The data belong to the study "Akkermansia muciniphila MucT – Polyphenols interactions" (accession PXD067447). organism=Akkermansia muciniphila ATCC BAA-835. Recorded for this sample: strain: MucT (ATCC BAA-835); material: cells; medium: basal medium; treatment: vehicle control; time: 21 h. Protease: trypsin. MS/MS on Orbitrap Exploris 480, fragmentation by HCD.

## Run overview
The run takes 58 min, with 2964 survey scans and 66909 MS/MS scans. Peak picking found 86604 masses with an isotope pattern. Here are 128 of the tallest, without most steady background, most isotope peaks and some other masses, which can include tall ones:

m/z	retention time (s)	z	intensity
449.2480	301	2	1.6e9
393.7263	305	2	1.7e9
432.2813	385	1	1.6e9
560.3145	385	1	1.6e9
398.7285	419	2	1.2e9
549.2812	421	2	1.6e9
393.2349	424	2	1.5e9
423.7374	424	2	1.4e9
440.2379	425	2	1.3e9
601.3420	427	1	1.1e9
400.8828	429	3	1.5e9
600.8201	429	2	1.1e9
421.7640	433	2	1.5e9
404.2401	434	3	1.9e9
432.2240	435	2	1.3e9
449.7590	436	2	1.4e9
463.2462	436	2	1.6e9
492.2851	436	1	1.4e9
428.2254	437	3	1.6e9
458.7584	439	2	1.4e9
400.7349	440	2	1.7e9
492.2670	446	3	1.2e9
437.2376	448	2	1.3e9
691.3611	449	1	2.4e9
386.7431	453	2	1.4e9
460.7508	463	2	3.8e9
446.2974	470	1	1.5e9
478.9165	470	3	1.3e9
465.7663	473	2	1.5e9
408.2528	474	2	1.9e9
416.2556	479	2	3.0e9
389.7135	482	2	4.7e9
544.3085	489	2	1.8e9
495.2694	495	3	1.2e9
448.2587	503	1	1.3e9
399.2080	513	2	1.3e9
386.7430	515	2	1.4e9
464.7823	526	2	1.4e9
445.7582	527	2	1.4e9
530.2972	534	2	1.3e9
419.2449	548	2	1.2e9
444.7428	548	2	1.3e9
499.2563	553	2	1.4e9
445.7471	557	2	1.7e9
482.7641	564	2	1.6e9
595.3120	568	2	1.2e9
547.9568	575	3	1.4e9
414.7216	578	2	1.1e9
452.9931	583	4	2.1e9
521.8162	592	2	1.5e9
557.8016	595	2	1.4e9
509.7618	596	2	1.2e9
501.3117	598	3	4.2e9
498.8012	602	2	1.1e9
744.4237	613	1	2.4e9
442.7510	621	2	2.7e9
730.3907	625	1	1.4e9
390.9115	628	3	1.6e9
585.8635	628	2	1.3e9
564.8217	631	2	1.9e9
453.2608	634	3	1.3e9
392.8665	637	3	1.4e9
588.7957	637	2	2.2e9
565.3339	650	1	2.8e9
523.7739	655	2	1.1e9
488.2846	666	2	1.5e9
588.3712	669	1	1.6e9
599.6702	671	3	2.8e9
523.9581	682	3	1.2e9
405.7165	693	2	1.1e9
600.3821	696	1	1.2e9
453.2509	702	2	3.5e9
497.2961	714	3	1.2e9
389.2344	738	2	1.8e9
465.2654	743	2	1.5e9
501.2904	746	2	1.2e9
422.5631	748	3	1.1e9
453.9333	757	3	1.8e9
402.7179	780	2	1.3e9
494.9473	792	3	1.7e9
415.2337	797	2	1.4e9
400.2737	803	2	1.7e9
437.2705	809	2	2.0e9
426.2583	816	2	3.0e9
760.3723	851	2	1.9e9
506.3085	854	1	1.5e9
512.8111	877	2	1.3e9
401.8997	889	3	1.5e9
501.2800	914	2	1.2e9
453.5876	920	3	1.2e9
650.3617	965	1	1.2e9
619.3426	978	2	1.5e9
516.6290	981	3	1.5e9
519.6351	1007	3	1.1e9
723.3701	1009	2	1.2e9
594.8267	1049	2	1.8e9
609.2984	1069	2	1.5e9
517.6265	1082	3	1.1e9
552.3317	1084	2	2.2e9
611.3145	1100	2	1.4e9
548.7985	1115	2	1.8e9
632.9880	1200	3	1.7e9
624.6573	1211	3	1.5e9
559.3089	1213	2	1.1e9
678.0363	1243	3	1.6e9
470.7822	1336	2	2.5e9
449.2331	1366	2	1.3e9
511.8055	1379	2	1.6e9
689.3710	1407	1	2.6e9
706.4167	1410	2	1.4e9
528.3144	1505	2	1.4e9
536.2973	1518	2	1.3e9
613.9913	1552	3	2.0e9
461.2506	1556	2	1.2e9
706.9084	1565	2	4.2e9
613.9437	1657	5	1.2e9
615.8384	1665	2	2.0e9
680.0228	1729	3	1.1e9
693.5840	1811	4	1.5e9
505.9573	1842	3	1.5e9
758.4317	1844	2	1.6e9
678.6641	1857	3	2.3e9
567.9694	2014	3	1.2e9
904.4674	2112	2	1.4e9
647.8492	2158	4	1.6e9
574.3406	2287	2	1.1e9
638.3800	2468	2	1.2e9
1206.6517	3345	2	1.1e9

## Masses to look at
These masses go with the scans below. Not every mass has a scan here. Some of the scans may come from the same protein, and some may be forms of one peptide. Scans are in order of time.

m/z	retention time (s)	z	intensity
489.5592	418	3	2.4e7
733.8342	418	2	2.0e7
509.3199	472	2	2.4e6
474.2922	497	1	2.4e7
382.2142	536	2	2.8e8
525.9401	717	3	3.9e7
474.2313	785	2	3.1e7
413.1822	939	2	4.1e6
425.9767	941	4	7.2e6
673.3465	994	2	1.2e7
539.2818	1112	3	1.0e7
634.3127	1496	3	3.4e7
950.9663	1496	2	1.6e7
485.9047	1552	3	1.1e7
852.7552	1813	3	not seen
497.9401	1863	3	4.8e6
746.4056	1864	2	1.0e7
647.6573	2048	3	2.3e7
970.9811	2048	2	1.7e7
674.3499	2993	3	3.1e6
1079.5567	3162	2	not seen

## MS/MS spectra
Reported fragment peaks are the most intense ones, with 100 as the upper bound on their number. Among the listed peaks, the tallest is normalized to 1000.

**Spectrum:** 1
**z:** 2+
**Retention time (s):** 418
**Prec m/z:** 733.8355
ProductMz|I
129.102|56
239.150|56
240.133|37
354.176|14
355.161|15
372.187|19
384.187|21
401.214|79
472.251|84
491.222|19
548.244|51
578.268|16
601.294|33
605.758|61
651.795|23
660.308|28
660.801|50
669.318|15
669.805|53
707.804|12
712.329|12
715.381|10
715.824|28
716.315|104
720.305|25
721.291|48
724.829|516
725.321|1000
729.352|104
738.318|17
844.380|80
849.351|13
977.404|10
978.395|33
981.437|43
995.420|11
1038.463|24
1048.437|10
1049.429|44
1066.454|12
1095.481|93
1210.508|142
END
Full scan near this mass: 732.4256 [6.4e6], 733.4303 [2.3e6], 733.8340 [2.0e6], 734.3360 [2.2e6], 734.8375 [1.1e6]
Explained peaks:
  401.214 y3 +PRE
  472.251 y4 +A
  601.294 y5 +E
  729.352 y6 +Q
  844.380 y7 +D
  981.437 y8 +H
  491.222 y8++
  1038.463 y9 +G
  1095.481 y10 +G
  548.244 y10++
  1210.508 y11 +D
  605.758 y11++
  669.805 y12++ +K
  372.187 b3 +QKD
  738.318 b7
  995.420 b9 +QE
  1066.454 b10 +A
  660.308 b12++ +PR
  384.187 y3-NH3
  712.329 y6-NH3
  660.801 y12-H2O++
  239.150 b2-H2O
  240.133 b2-NH3
  354.176 b3-H2O
  355.161 b3-NH3
  720.305 b7-H2O
  721.291 b7-NH3
  849.351 b8-NH3
  977.404 b9-H2O
  978.395 b9-NH3
  1048.437 b10-H2O
  1049.429 b10-NH3
  651.795 b12-NH3++
  724.829 parent-H2O++
  725.321 parent-NH3++
First choice: QKDGGHDQEAPRE, 0.99
Protein: Uncharacterized protein (Amuc_1959, B2UNQ6)

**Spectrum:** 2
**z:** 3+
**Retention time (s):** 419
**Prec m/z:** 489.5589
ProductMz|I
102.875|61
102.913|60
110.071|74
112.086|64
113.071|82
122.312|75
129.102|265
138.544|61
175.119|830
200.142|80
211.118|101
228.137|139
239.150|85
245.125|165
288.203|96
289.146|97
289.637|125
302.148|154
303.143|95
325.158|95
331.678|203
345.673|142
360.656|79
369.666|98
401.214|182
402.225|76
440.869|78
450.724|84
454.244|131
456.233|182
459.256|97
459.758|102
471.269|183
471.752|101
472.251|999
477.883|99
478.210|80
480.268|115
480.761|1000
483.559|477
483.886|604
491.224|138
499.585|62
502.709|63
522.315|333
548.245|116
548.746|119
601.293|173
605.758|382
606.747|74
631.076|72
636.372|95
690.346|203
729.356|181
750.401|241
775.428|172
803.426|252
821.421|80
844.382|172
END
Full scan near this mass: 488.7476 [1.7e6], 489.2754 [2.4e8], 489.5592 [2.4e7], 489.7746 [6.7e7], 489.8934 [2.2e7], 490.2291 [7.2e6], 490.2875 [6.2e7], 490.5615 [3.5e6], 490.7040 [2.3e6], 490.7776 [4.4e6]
Same neutral mass as scan 1, at another charge and at about the same time. Recurring here: scan 1's y3, y4, y5, y6, y7, y8++, y10++ and y11++.
Explained peaks:
  401.214 y3 +PRE
  472.251 y4 +A
  601.293 y5 +E
  729.356 y6 +Q
  844.382 y7 +D
  491.224 y8++ +H
  548.245 y10++ +GG
  605.758 y11++ +D
  369.666 b7++
  454.244 y4-H2O
  239.150 b2-H2O
  303.143 b6-H2O++
  360.656 b7-H2O++
  483.559 parent-H2O+++
  483.886 parent-NH3+++
  110.071 imm. H
  112.086 imm. R-NH3
  548.746 y10++ M+1
First choice: QKDGGHDQEAPRE, 0.99
Protein: Uncharacterized protein (Amuc_1959, B2UNQ6)

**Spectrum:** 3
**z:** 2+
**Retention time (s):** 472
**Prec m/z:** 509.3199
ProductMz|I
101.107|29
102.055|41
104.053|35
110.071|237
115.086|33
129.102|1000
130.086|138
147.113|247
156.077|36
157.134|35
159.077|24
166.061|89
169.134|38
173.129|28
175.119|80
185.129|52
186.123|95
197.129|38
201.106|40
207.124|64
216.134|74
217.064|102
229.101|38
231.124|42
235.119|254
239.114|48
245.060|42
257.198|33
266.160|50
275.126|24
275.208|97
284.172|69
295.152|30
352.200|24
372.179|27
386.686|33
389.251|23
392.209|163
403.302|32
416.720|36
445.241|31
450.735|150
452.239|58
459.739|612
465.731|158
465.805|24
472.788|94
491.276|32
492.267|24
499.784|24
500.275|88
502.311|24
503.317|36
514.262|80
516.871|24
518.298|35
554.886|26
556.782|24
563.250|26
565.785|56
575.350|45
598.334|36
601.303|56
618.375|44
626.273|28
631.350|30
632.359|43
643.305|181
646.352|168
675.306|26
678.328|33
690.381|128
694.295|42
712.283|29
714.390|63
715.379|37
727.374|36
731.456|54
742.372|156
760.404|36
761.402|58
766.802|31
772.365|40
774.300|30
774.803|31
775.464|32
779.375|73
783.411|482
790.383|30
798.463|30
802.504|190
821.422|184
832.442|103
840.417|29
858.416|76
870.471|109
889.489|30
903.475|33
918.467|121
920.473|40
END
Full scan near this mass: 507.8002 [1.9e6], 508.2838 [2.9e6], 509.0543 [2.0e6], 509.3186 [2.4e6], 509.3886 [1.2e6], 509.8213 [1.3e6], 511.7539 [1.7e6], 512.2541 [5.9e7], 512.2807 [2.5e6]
Explained peaks:
  147.113 y1 +K
  275.208 y2 +K
  618.375 y5 +ELT
  802.504 y7 +AI
  465.805 y8++ +K
  216.134 b2 +SK
  129.102 y1-H2O
  130.086 y1-NH3
  257.198 y2-H2O
  101.107 imm. K
  102.055 imm. E
First choice: SKAIELTKK, 0.90
Protein: Xylose isomerase domain protein TIM barrel (Amuc_0254, B2UME8)

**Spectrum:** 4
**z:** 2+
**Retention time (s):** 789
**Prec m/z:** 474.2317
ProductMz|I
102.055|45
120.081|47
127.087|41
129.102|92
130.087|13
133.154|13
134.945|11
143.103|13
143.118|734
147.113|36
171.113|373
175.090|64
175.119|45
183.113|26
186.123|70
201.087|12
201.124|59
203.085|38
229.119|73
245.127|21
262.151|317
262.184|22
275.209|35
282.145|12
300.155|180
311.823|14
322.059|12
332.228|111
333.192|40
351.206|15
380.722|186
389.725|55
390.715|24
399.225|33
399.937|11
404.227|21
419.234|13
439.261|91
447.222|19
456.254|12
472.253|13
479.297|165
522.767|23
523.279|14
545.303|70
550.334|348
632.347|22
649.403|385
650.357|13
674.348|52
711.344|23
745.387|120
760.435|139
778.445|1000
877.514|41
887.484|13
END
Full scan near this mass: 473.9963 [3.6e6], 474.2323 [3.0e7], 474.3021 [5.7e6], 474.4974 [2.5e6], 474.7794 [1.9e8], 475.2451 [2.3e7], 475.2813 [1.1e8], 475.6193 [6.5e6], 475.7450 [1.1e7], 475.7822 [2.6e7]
Explained peaks:
  175.119 y1 +R
  545.303 y5
  674.348 y6 +E
  745.387 y7 +A
  203.085 b2 +AM
  175.090 a2
  102.055 imm. E
First choice: AMAEGALER, 0.40 / other, 0.60
Protein: CinA-like protein (Amuc_0430, B2UNF6), if the peptide is right

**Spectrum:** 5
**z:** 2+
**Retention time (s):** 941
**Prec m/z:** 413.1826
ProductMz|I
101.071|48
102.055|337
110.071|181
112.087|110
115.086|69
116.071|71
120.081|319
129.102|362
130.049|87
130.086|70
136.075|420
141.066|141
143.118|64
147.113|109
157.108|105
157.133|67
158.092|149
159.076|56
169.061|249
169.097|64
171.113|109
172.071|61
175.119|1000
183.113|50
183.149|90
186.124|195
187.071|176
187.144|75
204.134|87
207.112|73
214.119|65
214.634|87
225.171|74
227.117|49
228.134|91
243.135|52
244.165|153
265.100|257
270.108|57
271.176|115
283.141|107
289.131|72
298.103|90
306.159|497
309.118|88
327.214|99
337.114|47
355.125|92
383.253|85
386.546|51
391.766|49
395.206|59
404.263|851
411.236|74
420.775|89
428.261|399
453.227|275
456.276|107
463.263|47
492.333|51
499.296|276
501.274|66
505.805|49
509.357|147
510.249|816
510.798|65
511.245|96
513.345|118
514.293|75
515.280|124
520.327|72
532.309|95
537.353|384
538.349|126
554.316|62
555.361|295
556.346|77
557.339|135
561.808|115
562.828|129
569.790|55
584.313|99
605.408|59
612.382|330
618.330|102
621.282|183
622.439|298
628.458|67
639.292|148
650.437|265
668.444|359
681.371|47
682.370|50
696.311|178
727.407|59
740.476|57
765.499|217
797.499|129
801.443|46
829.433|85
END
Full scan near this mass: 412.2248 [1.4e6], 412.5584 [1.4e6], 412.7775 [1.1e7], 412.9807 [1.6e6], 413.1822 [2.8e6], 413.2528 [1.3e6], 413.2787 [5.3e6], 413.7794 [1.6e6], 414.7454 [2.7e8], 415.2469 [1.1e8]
Explained peaks:
  175.119 y1 +R
  306.159 y2 +M
  453.227 y3 +F
  510.249 y4 +G
  639.292 y5 +E
  696.311 y6 +G
  187.071 b2 +EG
  157.108 y1-H2O
  158.092 y1-NH3
  289.131 y2-NH3
  621.282 y5-H2O
  169.061 b2-H2O
  298.103 b3-H2O
  355.125 b4-H2O
  102.055 a1
  159.076 a2
  112.087 imm. R-NH3
  120.081 imm. F
First choice: EGEGFMR, 0.99
Protein: cysteine-S-conjugate beta-lyase (Amuc_2102, B2UPN3)
Further peaks fit a co-eluting peptide: INVNGKLAPGVR (3+), giving b2 228.134, y4 428.261, y5 499.296, y6 612.382, y7 740.476, y8 797.499

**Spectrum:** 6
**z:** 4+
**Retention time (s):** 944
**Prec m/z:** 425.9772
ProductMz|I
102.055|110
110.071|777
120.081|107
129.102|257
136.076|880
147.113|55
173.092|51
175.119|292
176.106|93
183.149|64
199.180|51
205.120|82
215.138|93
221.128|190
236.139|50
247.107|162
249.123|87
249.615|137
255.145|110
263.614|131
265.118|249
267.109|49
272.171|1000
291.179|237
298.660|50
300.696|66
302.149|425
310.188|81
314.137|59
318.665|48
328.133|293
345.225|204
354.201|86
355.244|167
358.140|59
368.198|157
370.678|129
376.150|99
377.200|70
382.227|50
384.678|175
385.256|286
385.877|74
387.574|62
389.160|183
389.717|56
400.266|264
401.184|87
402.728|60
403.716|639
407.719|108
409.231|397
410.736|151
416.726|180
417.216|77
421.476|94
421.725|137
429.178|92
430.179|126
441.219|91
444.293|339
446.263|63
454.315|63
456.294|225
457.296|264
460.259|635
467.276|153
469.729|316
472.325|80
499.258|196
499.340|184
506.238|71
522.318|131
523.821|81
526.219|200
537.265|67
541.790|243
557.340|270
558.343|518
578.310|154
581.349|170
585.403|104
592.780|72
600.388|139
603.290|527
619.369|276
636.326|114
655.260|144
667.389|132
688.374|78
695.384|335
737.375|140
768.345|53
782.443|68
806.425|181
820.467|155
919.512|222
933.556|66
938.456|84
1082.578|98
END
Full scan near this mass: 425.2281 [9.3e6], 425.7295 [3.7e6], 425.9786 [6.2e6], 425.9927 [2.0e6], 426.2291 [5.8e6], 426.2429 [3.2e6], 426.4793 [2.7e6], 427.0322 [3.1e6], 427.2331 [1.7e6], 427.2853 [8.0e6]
Explained peaks:
  175.119 y1 +R
  272.171 y2 +P
  400.266 y3 +K
  499.340 y4 +V
  600.388 y5 +T
  300.696 y5++
  382.227 y6++ +Y
  820.467 y7 +G
  410.736 y7++
  933.556 y8 +L
  467.276 y8++
  523.821 y9++ +I
  389.160 b3 +RCE
  526.219 b4 +H
  263.614 b4++
  655.260 b5 +E
  328.133 b5++
  768.345 b6 +I
  384.678 b6++
  441.219 b7++ +L
  938.456 b8 +G
  469.729 b8++
  255.145 y2-NH3
  592.780 b10-H2O++
  421.476 parent-H2O++++
  421.725 parent-NH3++++
  102.055 imm. E
  110.071 imm. H
  136.076 imm. Y
First choice: RCEHEILGYTVKPR, 0.99
Protein: cysteine-S-conjugate beta-lyase (Amuc_2102, B2UPN3)
Further peaks fit a co-eluting peptide: HVRENVALYPIHPR (4+), giving y3 409.231, y4 522.318, y5 619.369, b5 636.326, b7 806.425, b8 919.512, b9 1082.578

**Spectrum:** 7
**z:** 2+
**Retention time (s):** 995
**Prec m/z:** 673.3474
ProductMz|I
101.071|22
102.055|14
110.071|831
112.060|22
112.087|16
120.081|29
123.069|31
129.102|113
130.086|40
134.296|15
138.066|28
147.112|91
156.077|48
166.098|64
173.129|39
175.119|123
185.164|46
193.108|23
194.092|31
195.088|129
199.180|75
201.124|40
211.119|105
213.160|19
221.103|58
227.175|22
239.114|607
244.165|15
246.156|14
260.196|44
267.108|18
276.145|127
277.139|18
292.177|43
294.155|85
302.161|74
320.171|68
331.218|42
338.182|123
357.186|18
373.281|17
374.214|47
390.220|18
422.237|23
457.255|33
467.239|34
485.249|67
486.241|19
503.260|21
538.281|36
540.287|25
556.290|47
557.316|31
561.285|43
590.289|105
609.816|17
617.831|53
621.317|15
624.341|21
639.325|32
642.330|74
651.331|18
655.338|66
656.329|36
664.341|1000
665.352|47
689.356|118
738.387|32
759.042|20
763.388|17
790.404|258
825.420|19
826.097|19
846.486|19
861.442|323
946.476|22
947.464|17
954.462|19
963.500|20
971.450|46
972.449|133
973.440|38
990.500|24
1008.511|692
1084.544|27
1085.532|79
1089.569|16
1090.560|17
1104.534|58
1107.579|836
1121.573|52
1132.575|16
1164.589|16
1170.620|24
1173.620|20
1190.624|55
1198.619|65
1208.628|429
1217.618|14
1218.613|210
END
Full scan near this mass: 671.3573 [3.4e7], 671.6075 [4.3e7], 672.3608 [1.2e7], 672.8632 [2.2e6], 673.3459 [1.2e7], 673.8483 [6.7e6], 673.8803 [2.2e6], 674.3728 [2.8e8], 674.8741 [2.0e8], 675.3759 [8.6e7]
Explained peaks:
  175.119 y1 +R
  246.156 y2 +A
  374.214 y3 +Q
  503.260 y4 +E
  590.289 y5 +S
  689.356 y6 +V
  790.404 y7 +T
  861.442 y8 +A
  1008.511 y9 +F
  1107.579 y10 +V
  1208.628 y11 +T
  239.114 b2 +HT
  338.182 b3 +V
  485.249 b4 +F
  556.290 b5 +A
  357.186 y3-NH3
  990.500 y9-H2O
  1089.569 y10-H2O
  1090.560 y10-NH3
  1190.624 y11-H2O
  221.103 b2-H2O
  320.171 b3-H2O
  467.239 b4-H2O
  538.281 b5-H2O
  639.325 b6-H2O
  738.387 b7-H2O
  825.420 b8-H2O
  954.462 b9-H2O
  211.119 a2
  457.255 a4
  664.341 parent-H2O++
  173.129 int. TV-CO
  201.124 int. TV
  101.071 imm. Q
  102.055 imm. E
  110.071 imm. H
  112.087 imm. R-NH3
  120.081 imm. F
First choice: HTVFATVSEQAR, 0.99
Protein: cysteine-S-conjugate beta-lyase (Amuc_2102, B2UPN3)

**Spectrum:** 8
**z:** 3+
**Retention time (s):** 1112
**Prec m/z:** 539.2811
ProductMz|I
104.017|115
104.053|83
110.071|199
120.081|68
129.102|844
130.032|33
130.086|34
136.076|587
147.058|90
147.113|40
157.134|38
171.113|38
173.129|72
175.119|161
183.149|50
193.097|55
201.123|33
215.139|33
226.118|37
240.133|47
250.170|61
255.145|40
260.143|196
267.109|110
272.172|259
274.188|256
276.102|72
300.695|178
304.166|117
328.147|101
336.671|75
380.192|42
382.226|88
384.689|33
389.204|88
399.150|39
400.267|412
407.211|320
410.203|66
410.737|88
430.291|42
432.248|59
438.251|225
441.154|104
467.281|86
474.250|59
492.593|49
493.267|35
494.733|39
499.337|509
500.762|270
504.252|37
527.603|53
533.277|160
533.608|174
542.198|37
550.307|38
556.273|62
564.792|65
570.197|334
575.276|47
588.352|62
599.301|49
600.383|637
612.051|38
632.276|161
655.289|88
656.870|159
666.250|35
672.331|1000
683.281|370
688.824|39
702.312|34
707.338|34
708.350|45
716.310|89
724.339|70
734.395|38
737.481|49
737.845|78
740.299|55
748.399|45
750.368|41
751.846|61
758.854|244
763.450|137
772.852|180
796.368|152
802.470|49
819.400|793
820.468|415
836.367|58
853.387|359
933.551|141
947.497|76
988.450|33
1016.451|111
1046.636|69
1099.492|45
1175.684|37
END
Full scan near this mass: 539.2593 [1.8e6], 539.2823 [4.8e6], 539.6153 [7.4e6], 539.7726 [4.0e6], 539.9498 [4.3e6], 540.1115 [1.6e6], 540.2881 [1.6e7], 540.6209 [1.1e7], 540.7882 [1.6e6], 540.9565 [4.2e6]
Against scan 6, the neutral mass is about 85.06 Da lighter. Recurring here: that scan's y4, y5, y5++, y6++, y7, y7++, y8 and y8++. Moved by the same mass: that scan's b4 to 441.154 (b3 here), b5 to 570.197 (b4 here), b6 to 683.281 (b5 here), b8 to 853.387 (b7 here).
Explained peaks:
  175.119 y1 +R
  272.172 y2 +P
  400.267 y3 +K
  499.337 y4 +V
  250.170 y4++
  600.383 y5 +T
  300.695 y5++
  763.450 y6 +Y
  382.226 y6++
  820.468 y7 +G
  410.737 y7++
  933.551 y8 +L
  467.281 y8++
  1046.636 y9 +I
  1175.684 y10 +E
  656.870 y11++ +H
  438.251 y11+++
  441.154 b3 +C[Propionamide]EH
  570.197 b4 +E
  683.281 b5 +I
  796.368 b6 +L
  853.387 b7 +G
  1016.451 b8 +Y
  255.145 y2-NH3
  1099.492 b9-H2O
  147.058 a1
  276.102 a2
  655.289 a5
  988.450 a8
  533.277 parent-H2O+++
  533.608 parent-NH3+++
  171.113 int. LG
  173.129 int. TV-CO
  201.123 int. TV
  267.109 int. EH
  380.192 int. HEI
  110.071 imm. H
  136.076 imm. Y
First choice: C[Propionamide]EHEILGYTVKPR, 0.70 / other, 0.30
Protein: cysteine-S-conjugate beta-lyase (Amuc_2102, B2UPN3), if the peptide is right

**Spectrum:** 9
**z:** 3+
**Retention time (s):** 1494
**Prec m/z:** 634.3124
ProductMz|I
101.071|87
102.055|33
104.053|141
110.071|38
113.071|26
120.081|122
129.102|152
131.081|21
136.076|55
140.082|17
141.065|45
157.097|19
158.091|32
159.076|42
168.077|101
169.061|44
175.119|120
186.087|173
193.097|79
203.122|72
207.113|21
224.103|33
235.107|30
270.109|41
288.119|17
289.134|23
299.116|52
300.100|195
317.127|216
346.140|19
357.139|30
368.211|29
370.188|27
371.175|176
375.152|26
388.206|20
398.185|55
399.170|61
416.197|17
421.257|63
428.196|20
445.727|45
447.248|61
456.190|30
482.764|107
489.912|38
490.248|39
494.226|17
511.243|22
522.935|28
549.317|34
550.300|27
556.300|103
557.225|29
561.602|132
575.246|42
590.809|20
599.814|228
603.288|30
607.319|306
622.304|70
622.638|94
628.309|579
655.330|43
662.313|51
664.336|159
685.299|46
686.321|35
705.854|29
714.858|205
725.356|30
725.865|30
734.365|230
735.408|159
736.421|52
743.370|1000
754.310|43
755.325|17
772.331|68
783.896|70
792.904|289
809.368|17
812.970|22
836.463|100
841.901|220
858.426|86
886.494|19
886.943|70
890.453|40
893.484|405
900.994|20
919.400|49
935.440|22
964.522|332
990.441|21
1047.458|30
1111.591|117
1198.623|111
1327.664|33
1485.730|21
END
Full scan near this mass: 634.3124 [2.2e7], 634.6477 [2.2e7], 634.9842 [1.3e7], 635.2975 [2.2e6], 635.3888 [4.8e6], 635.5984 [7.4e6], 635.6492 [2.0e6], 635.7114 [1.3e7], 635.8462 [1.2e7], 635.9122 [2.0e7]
Explained peaks:
  175.119 y1 +R
  421.257 y3 +FV
  550.300 y4 +E
  607.319 y5 +G
  735.408 y6 +K
  368.211 y6++
  836.463 y7 +T
  893.484 y8 +G
  447.248 y8++
  964.522 y9 +A
  482.764 y9++
  1111.591 y10 +F
  556.300 y10++
  1198.623 y11 +S
  599.814 y11++
  1327.664 y12 +E
  664.336 y12++
  714.858 y13++ +T
  1485.730 y14 +G
  743.370 y14++
  792.904 y15++ +V
  858.426 y16++ +M
  886.943 y17++ +G
  186.087 b2 +QG
  317.127 b3 +M
  416.197 b4 +V
  590.809 y11-H2O++
  655.330 y12-H2O++
  705.854 y13-H2O++
  734.365 y14-H2O++
  783.896 y15-H2O++
  168.077 b2-H2O
  169.061 b2-NH3
  299.116 b3-H2O
  300.100 b3-NH3
  398.185 b4-H2O
  399.170 b4-NH3
  456.190 b5-NH3
  685.299 b7-H2O
  772.331 b8-H2O
  919.400 b9-H2O
  990.441 b10-H2O
  1047.458 b11-H2O
  101.071 a1
  158.091 a2
  289.134 a3
  628.309 parent-H2O+++
  129.102 int. VG-CO
  131.081 int. GT-CO
  141.065 int. GT-H2O
  157.097 int. VG
  159.076 int. GT
  207.113 int. SF-CO
  235.107 int. SF
  270.109 int. GTE-H2O
  288.119 int. GTE
  375.152 int. GTES
  102.055 imm. E
  104.053 imm. M
  120.081 imm. F
First choice: QGMVGTESFAGTKGEFVR, 0.99
Protein: Xylose isomerase domain protein TIM barrel (Amuc_0254, B2UME8)

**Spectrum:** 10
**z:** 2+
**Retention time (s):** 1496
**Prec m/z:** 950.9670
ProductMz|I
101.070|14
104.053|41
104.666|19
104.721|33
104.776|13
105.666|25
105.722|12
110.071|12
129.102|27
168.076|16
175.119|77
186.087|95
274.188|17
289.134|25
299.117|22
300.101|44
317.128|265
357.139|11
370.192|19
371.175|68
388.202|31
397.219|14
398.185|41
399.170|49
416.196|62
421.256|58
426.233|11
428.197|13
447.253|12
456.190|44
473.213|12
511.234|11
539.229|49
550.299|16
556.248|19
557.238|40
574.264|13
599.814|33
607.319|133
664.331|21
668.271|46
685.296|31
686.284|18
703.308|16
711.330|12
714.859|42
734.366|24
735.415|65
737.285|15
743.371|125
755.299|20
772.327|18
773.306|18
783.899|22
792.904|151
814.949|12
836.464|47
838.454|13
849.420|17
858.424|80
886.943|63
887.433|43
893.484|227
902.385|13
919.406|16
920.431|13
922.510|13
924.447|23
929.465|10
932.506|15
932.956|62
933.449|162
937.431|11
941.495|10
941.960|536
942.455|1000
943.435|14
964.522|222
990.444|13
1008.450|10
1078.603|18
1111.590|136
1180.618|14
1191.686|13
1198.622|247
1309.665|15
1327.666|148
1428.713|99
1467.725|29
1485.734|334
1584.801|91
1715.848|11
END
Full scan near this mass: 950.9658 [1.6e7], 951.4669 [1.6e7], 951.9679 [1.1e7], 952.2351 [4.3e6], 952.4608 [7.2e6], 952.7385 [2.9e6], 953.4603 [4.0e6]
Same neutral mass as scan 9, in a different charge state and at about the same time. The peaks in common include that scan's y12, y12++, y13++, y14, y14++, y15++, y16++ and y17++.
Explained peaks:
  175.119 y1 +R
  274.188 y2 +V
  421.256 y3 +F
  550.299 y4 +E
  607.319 y5 +G
  735.415 y6 +K
  836.464 y7 +T
  893.484 y8 +G
  964.522 y9 +A
  1111.590 y10 +F
  1198.622 y11 +S
  599.814 y11++
  1327.666 y12 +E
  664.331 y12++
  1428.713 y13 +T
  714.859 y13++
  1485.734 y14 +G
  743.371 y14++
  1584.801 y15 +V
  792.904 y15++
  1715.848 y16 +M
  858.424 y16++
  886.943 y17++ +G
  186.087 b2 +QG
  317.128 b3 +M
  416.196 b4 +V
  473.213 b5 +G
  574.264 b6 +T
  703.308 b7 +E
  1008.450 b10 +SFA
  1180.618 y11-H2O
  1309.665 y12-H2O
  1467.725 y14-H2O
  734.366 y14-H2O++
  783.899 y15-H2O++
  849.420 y16-H2O++
  168.076 b2-H2O
  299.117 b3-H2O
  300.101 b3-NH3
  398.185 b4-H2O
  399.170 b4-NH3
  456.190 b5-NH3
  557.238 b6-NH3
  685.296 b7-H2O
  686.284 b7-NH3
  772.327 b8-H2O
  919.406 b9-H2O
  990.444 b10-H2O
  101.070 a1
  289.134 a3
  388.202 a4
  941.960 parent-H2O++
  942.455 parent-NH3++
  104.053 imm. M
First choice: QGMVGTESFAGTKGEFVR, 0.99
Protein: Xylose isomerase domain protein TIM barrel (Amuc_0254, B2UME8)

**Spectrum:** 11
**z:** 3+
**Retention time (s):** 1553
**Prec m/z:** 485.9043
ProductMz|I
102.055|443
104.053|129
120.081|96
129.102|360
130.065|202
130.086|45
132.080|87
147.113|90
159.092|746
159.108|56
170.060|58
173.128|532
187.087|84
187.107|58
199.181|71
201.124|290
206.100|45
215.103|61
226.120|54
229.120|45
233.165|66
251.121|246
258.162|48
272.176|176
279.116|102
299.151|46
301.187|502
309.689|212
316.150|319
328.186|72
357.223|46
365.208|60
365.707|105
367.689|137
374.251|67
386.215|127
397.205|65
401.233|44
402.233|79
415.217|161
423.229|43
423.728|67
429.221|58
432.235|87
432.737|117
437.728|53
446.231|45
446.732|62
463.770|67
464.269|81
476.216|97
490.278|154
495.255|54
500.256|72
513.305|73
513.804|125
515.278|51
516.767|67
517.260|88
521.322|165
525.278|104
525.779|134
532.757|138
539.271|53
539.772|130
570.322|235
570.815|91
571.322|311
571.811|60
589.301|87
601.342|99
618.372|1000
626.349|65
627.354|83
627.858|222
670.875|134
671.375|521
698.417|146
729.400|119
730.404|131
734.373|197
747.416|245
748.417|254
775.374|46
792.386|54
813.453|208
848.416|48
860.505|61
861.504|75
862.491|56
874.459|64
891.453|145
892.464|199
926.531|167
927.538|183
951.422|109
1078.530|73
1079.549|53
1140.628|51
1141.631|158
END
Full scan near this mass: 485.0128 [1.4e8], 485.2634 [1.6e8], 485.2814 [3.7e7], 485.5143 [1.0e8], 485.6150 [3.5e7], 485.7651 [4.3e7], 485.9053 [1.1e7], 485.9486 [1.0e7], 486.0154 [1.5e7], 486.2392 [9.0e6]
Explained peaks:
  386.215 y4
  500.256 y5 +N
  734.373 y7 +PH
  367.689 y7++
  848.416 y8 +N
  951.422 y9 +C
  476.216 y9++
  532.757 y10++ +L
  589.301 y11++ +I
  279.116 b2 +MF
  251.121 a2
  104.053 imm. M
  120.081 imm. F
First choice: MFILCNPHNPGGR, 0.90
Protein: cysteine-S-conjugate beta-lyase (Amuc_2102, B2UPN3)
Further peaks fit a co-eluting peptide: ISLDVLDKPATPGK (3+), giving y1 147.113, b2 201.124, y3 301.187, y4 402.233, y6 570.322, y7 698.417, y8 813.453, y9 926.531, y11 1140.628

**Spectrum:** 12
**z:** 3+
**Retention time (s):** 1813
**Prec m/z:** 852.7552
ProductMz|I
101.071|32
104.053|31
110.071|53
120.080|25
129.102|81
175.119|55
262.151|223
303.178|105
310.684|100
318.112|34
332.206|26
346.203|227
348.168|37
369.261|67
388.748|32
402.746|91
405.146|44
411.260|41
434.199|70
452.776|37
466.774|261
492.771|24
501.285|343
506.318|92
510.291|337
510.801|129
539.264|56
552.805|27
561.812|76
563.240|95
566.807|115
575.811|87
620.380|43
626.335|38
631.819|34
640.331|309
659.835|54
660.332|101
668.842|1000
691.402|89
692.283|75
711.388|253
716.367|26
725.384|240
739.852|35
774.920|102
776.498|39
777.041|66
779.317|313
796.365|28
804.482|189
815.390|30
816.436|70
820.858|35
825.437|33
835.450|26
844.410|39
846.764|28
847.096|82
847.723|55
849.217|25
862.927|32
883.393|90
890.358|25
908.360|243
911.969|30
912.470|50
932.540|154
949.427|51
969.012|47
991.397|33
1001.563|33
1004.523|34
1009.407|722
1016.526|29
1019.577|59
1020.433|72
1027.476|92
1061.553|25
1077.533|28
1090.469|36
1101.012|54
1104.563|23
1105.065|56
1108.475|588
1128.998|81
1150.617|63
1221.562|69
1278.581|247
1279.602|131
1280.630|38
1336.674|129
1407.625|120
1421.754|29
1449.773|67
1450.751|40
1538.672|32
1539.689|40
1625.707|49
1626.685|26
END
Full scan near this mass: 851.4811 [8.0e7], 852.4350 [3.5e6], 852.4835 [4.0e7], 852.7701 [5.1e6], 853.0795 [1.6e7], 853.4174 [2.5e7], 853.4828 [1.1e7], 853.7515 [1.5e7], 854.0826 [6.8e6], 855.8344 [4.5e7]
Explained peaks: nothing assigned
First choice: not identified

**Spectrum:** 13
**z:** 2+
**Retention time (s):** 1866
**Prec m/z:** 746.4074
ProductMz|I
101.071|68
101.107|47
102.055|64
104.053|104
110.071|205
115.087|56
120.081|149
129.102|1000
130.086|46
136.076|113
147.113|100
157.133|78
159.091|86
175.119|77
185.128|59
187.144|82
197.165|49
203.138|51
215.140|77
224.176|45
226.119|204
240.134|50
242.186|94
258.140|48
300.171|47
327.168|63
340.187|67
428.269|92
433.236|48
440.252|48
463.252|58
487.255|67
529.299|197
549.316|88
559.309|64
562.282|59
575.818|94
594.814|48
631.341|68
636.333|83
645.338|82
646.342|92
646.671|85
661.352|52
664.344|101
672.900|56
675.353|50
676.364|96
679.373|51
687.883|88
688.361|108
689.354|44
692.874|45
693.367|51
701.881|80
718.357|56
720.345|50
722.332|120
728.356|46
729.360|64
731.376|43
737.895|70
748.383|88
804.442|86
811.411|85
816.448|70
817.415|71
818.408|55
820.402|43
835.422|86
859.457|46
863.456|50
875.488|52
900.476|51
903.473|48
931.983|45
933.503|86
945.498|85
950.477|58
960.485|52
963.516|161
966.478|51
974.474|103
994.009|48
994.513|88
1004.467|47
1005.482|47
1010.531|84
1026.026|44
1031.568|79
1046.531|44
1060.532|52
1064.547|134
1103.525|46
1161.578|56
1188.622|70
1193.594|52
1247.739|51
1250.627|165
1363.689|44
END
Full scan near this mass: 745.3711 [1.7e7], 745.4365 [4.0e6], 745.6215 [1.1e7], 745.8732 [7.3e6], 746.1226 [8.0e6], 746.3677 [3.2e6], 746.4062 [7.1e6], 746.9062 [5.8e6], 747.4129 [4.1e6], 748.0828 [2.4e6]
Explained peaks:
  203.138 y2 +LA
  529.299 y5 +PQT
  676.364 y6 +F
  933.503 y8 +EK
  1064.547 y9 +M
  1250.627 y10 +W
  1363.689 y11 +L
  242.186 b2 +KL
  428.269 b3 +W
  559.309 b4 +M
  688.361 b5 +E
  816.448 b6 +K
  963.516 b7 +F
  1188.622 b9 +PQ
  594.814 b9++
  645.338 b10++ +T
  701.881 b11++ +L
  185.128 y2-H2O
  1046.531 y9-H2O
  224.176 b2-H2O
  945.498 b7-H2O
  636.333 b10-H2O++
  692.874 b11-H2O++
  693.367 b11-NH3++
  101.107 a1
  737.895 parent-NH3++
  327.168 int. PQT
  440.252 int. PQTL
  101.071 imm. Q
  102.055 imm. E
  104.053 imm. M
  120.081 imm. F
  159.091 imm. W
First choice: KLWMEKFPQTLA, 0.99
Protein: Xylose isomerase domain protein TIM barrel (Amuc_0254, B2UME8)

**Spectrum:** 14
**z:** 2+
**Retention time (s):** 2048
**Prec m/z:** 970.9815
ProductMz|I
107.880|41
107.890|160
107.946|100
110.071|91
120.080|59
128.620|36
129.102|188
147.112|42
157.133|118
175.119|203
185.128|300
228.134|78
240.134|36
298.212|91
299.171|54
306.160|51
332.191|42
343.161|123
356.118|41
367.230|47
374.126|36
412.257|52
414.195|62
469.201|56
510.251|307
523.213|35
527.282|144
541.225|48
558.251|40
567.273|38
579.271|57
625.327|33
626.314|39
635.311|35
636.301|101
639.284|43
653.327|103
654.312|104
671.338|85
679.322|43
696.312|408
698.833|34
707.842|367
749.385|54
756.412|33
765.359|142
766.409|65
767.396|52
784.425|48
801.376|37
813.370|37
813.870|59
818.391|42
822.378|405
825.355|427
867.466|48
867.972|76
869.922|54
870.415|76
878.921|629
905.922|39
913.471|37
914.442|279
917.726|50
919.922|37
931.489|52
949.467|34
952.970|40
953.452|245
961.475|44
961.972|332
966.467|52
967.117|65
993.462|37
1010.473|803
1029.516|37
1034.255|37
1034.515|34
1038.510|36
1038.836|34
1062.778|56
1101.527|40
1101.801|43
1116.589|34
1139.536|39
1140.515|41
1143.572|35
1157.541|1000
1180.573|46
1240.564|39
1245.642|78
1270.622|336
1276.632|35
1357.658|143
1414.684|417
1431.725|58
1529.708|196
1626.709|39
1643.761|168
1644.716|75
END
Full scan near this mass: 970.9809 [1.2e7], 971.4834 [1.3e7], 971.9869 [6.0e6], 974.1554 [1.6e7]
Compared with scan 5, the neutral mass is about 1115.60 Da heavier. Shared peaks include scan 5's y1, y2, y4, y5 and y6.
Explained peaks:
  175.119 y1 +R
  306.160 y2 +M
  510.251 y4 +GF
  639.284 y5 +E
  696.312 y6 +G
  825.355 y7 +E
  953.452 y8 +K
  1010.473 y9 +G
  1157.541 y10 +F
  579.271 y10++
  1270.622 y11 +I
  1357.658 y12 +S
  1414.684 y13 +G
  707.842 y13++
  1529.708 y14 +D
  765.359 y14++
  1643.761 y15 +N
  822.378 y15++
  878.921 y16++ +L
  914.442 y17++ +A
  185.128 b2 +LA
  298.212 b3 +L
  412.257 b4 +N
  527.282 b5 +D
  671.338 b7 +GS
  784.425 b8 +I
  931.489 b9 +F
  1245.642 b12 +GKE
  1431.725 b14 +GE
  1139.536 y10-H2O
  1140.515 y10-NH3
  698.833 y13-H2O++
  1626.709 y15-NH3
  813.370 y15-H2O++
  813.870 y15-NH3++
  869.922 y16-H2O++
  870.415 y16-NH3++
  905.922 y17-NH3++
  567.273 b6-NH3
  653.327 b7-H2O
  654.312 b7-NH3
  766.409 b8-H2O
  767.396 b8-NH3
  913.471 b9-H2O
  157.133 a2
  961.972 parent-H2O++
  228.134 int. LN
  299.171 int. ALN
  343.161 int. LND
  120.080 imm. F
First choice: LALNDGSIFGKEGEGFMR, 0.99
Protein: cysteine-S-conjugate beta-lyase (Amuc_2102, B2UPN3)

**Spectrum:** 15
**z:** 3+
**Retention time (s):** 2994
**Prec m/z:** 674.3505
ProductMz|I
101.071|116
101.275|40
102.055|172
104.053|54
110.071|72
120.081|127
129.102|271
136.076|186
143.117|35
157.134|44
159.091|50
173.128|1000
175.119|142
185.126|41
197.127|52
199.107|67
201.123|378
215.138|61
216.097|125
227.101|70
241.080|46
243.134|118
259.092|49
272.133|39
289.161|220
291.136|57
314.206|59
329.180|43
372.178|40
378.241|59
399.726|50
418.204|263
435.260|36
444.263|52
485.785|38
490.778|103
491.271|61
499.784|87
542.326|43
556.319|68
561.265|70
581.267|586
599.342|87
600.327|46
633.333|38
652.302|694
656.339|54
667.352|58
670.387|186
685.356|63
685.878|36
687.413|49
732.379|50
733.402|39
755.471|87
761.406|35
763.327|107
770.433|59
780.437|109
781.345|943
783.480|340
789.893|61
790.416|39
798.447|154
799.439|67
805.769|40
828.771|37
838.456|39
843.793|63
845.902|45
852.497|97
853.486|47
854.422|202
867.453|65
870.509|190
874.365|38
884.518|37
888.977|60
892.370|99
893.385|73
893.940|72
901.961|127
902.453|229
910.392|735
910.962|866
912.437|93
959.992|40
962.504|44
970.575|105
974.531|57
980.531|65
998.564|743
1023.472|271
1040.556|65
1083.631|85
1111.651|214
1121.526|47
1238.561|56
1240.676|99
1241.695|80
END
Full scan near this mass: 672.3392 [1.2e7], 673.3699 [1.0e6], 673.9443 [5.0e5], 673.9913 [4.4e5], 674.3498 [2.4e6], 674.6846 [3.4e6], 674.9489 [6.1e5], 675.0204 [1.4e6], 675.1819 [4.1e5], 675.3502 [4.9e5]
Explained peaks:
  175.119 y1 +R
  289.161 y2 +N
  418.204 y3 +E
  581.267 y4 +Y
  291.136 y4++
  652.302 y5 +A
  781.345 y6 +E
  910.392 y7 +E
  1023.472 y8 +L
  1238.561 y10 +SQ
  789.893 y13++ +RAL
  854.422 y14++ +E
  910.962 y15++ +L
  201.123 b2 +SI
  314.206 b3 +L
  599.342 b5 +ER
  670.387 b6 +A
  783.480 b7 +L
  870.509 b8 +S
  998.564 b9 +Q
  499.784 b9++
  1111.651 b10 +L
  556.319 b10++
  1240.676 b11 +E
  272.133 y2-NH3
  763.327 y6-H2O
  892.370 y7-H2O
  845.902 y14-NH3++
  901.961 y15-H2O++
  902.453 y15-NH3++
  852.497 b8-H2O
  853.486 b8-NH3
  490.778 b9-H2O++
  491.271 b9-NH3++
  173.128 a2
  755.471 a7
  157.134 int. AL-CO
  185.126 int. AL
  215.138 int. LE-CO
  216.097 int. SQ
  241.080 int. EE-H2O
  243.134 int. LE
  259.092 int. EE
  329.180 int. LSQ
  372.178 int. LEE
  101.071 imm. Q
  102.055 imm. E
  136.076 imm. Y
First choice: SILERALSQLEEAYENR, 0.99
Protein: cysteine-S-conjugate beta-lyase (Amuc_2102, B2UPN3)

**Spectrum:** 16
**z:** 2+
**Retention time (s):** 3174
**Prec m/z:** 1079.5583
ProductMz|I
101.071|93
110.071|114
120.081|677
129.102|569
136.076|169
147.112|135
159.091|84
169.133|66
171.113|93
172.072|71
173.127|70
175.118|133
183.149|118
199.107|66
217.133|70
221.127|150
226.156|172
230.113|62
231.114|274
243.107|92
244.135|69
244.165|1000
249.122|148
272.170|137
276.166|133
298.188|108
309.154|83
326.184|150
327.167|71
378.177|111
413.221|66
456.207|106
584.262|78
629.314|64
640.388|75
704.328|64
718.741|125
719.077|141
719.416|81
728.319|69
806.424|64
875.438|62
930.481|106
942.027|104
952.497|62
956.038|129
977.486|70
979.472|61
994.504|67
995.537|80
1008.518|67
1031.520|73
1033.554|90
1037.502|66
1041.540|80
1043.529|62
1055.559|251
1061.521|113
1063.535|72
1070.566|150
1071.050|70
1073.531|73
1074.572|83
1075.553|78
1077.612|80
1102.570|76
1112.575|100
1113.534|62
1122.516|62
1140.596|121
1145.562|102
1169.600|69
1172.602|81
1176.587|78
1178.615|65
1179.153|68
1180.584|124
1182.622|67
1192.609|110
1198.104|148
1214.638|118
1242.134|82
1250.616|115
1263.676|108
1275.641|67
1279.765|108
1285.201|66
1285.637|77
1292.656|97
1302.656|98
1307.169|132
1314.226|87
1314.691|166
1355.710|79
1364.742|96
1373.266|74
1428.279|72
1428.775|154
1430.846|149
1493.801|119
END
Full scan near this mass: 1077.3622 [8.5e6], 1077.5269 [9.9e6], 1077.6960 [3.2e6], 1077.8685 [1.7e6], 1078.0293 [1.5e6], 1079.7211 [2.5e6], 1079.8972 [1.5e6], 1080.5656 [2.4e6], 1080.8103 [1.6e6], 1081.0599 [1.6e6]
Explained peaks: nothing assigned
First choice: none found

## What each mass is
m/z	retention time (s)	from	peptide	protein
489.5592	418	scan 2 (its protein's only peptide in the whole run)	QKDGGHDQEAPRE	Uncharacterized protein (B2UNQ6) (rests on one peptide)
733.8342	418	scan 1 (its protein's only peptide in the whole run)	QKDGGHDQEAPRE	Uncharacterized protein (B2UNQ6) (rests on one peptide)
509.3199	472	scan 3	SKAIELTKK	Xylose isomerase domain protein TIM barrel (B2UME8)
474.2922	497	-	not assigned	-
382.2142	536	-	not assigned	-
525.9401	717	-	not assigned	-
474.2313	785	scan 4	AMAEGALER (only a guess)	Amuc_0430, if the peptide is right
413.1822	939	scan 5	EGEGFMR	cysteine-S-conjugate beta-lyase (B2UPN3)
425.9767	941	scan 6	RCEHEILGYTVKPR	cysteine-S-conjugate beta-lyase (B2UPN3)
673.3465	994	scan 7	HTVFATVSEQAR	cysteine-S-conjugate beta-lyase (B2UPN3)
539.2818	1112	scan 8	C[Propionamide]EHEILGYTVKPR (uncertain)	cysteine-S-conjugate beta-lyase (B2UPN3), if the peptide is right
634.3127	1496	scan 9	QGMVGTESFAGTKGEFVR	Xylose isomerase domain protein TIM barrel (B2UME8)
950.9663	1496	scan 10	QGMVGTESFAGTKGEFVR	Xylose isomerase domain protein TIM barrel (B2UME8)
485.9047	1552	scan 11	MFILCNPHNPGGR	cysteine-S-conjugate beta-lyase (B2UPN3)
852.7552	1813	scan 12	not assigned	-
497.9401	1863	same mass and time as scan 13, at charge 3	KLWMEKFPQTLA	Xylose isomerase domain protein TIM barrel (B2UME8)
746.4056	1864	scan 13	KLWMEKFPQTLA	Xylose isomerase domain protein TIM barrel (B2UME8)
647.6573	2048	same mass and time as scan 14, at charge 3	LALNDGSIFGKEGEGFMR	cysteine-S-conjugate beta-lyase (B2UPN3)
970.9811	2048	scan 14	LALNDGSIFGKEGEGFMR	cysteine-S-conjugate beta-lyase (B2UPN3)
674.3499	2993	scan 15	SILERALSQLEEAYENR	cysteine-S-conjugate beta-lyase (B2UPN3)
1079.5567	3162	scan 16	not assigned	-

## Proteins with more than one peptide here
- Scans 3, 9, 10 and 13: 3 peptides of Xylose isomerase domain protein TIM barrel (Amuc_0254, B2UME8). These scans cover residues 88-96, 134-151 and 300-311 of its 311 residues.
- Scans 5, 6, 7, 11, 14 and 15: 6 peptides of cysteine-S-conjugate beta-lyase (Amuc_2102, B2UPN3). These scans cover residues 54-67, 163-175, 212-223, 350-367 and 375-391 of its 400 residues. Scan 8 may belong here too.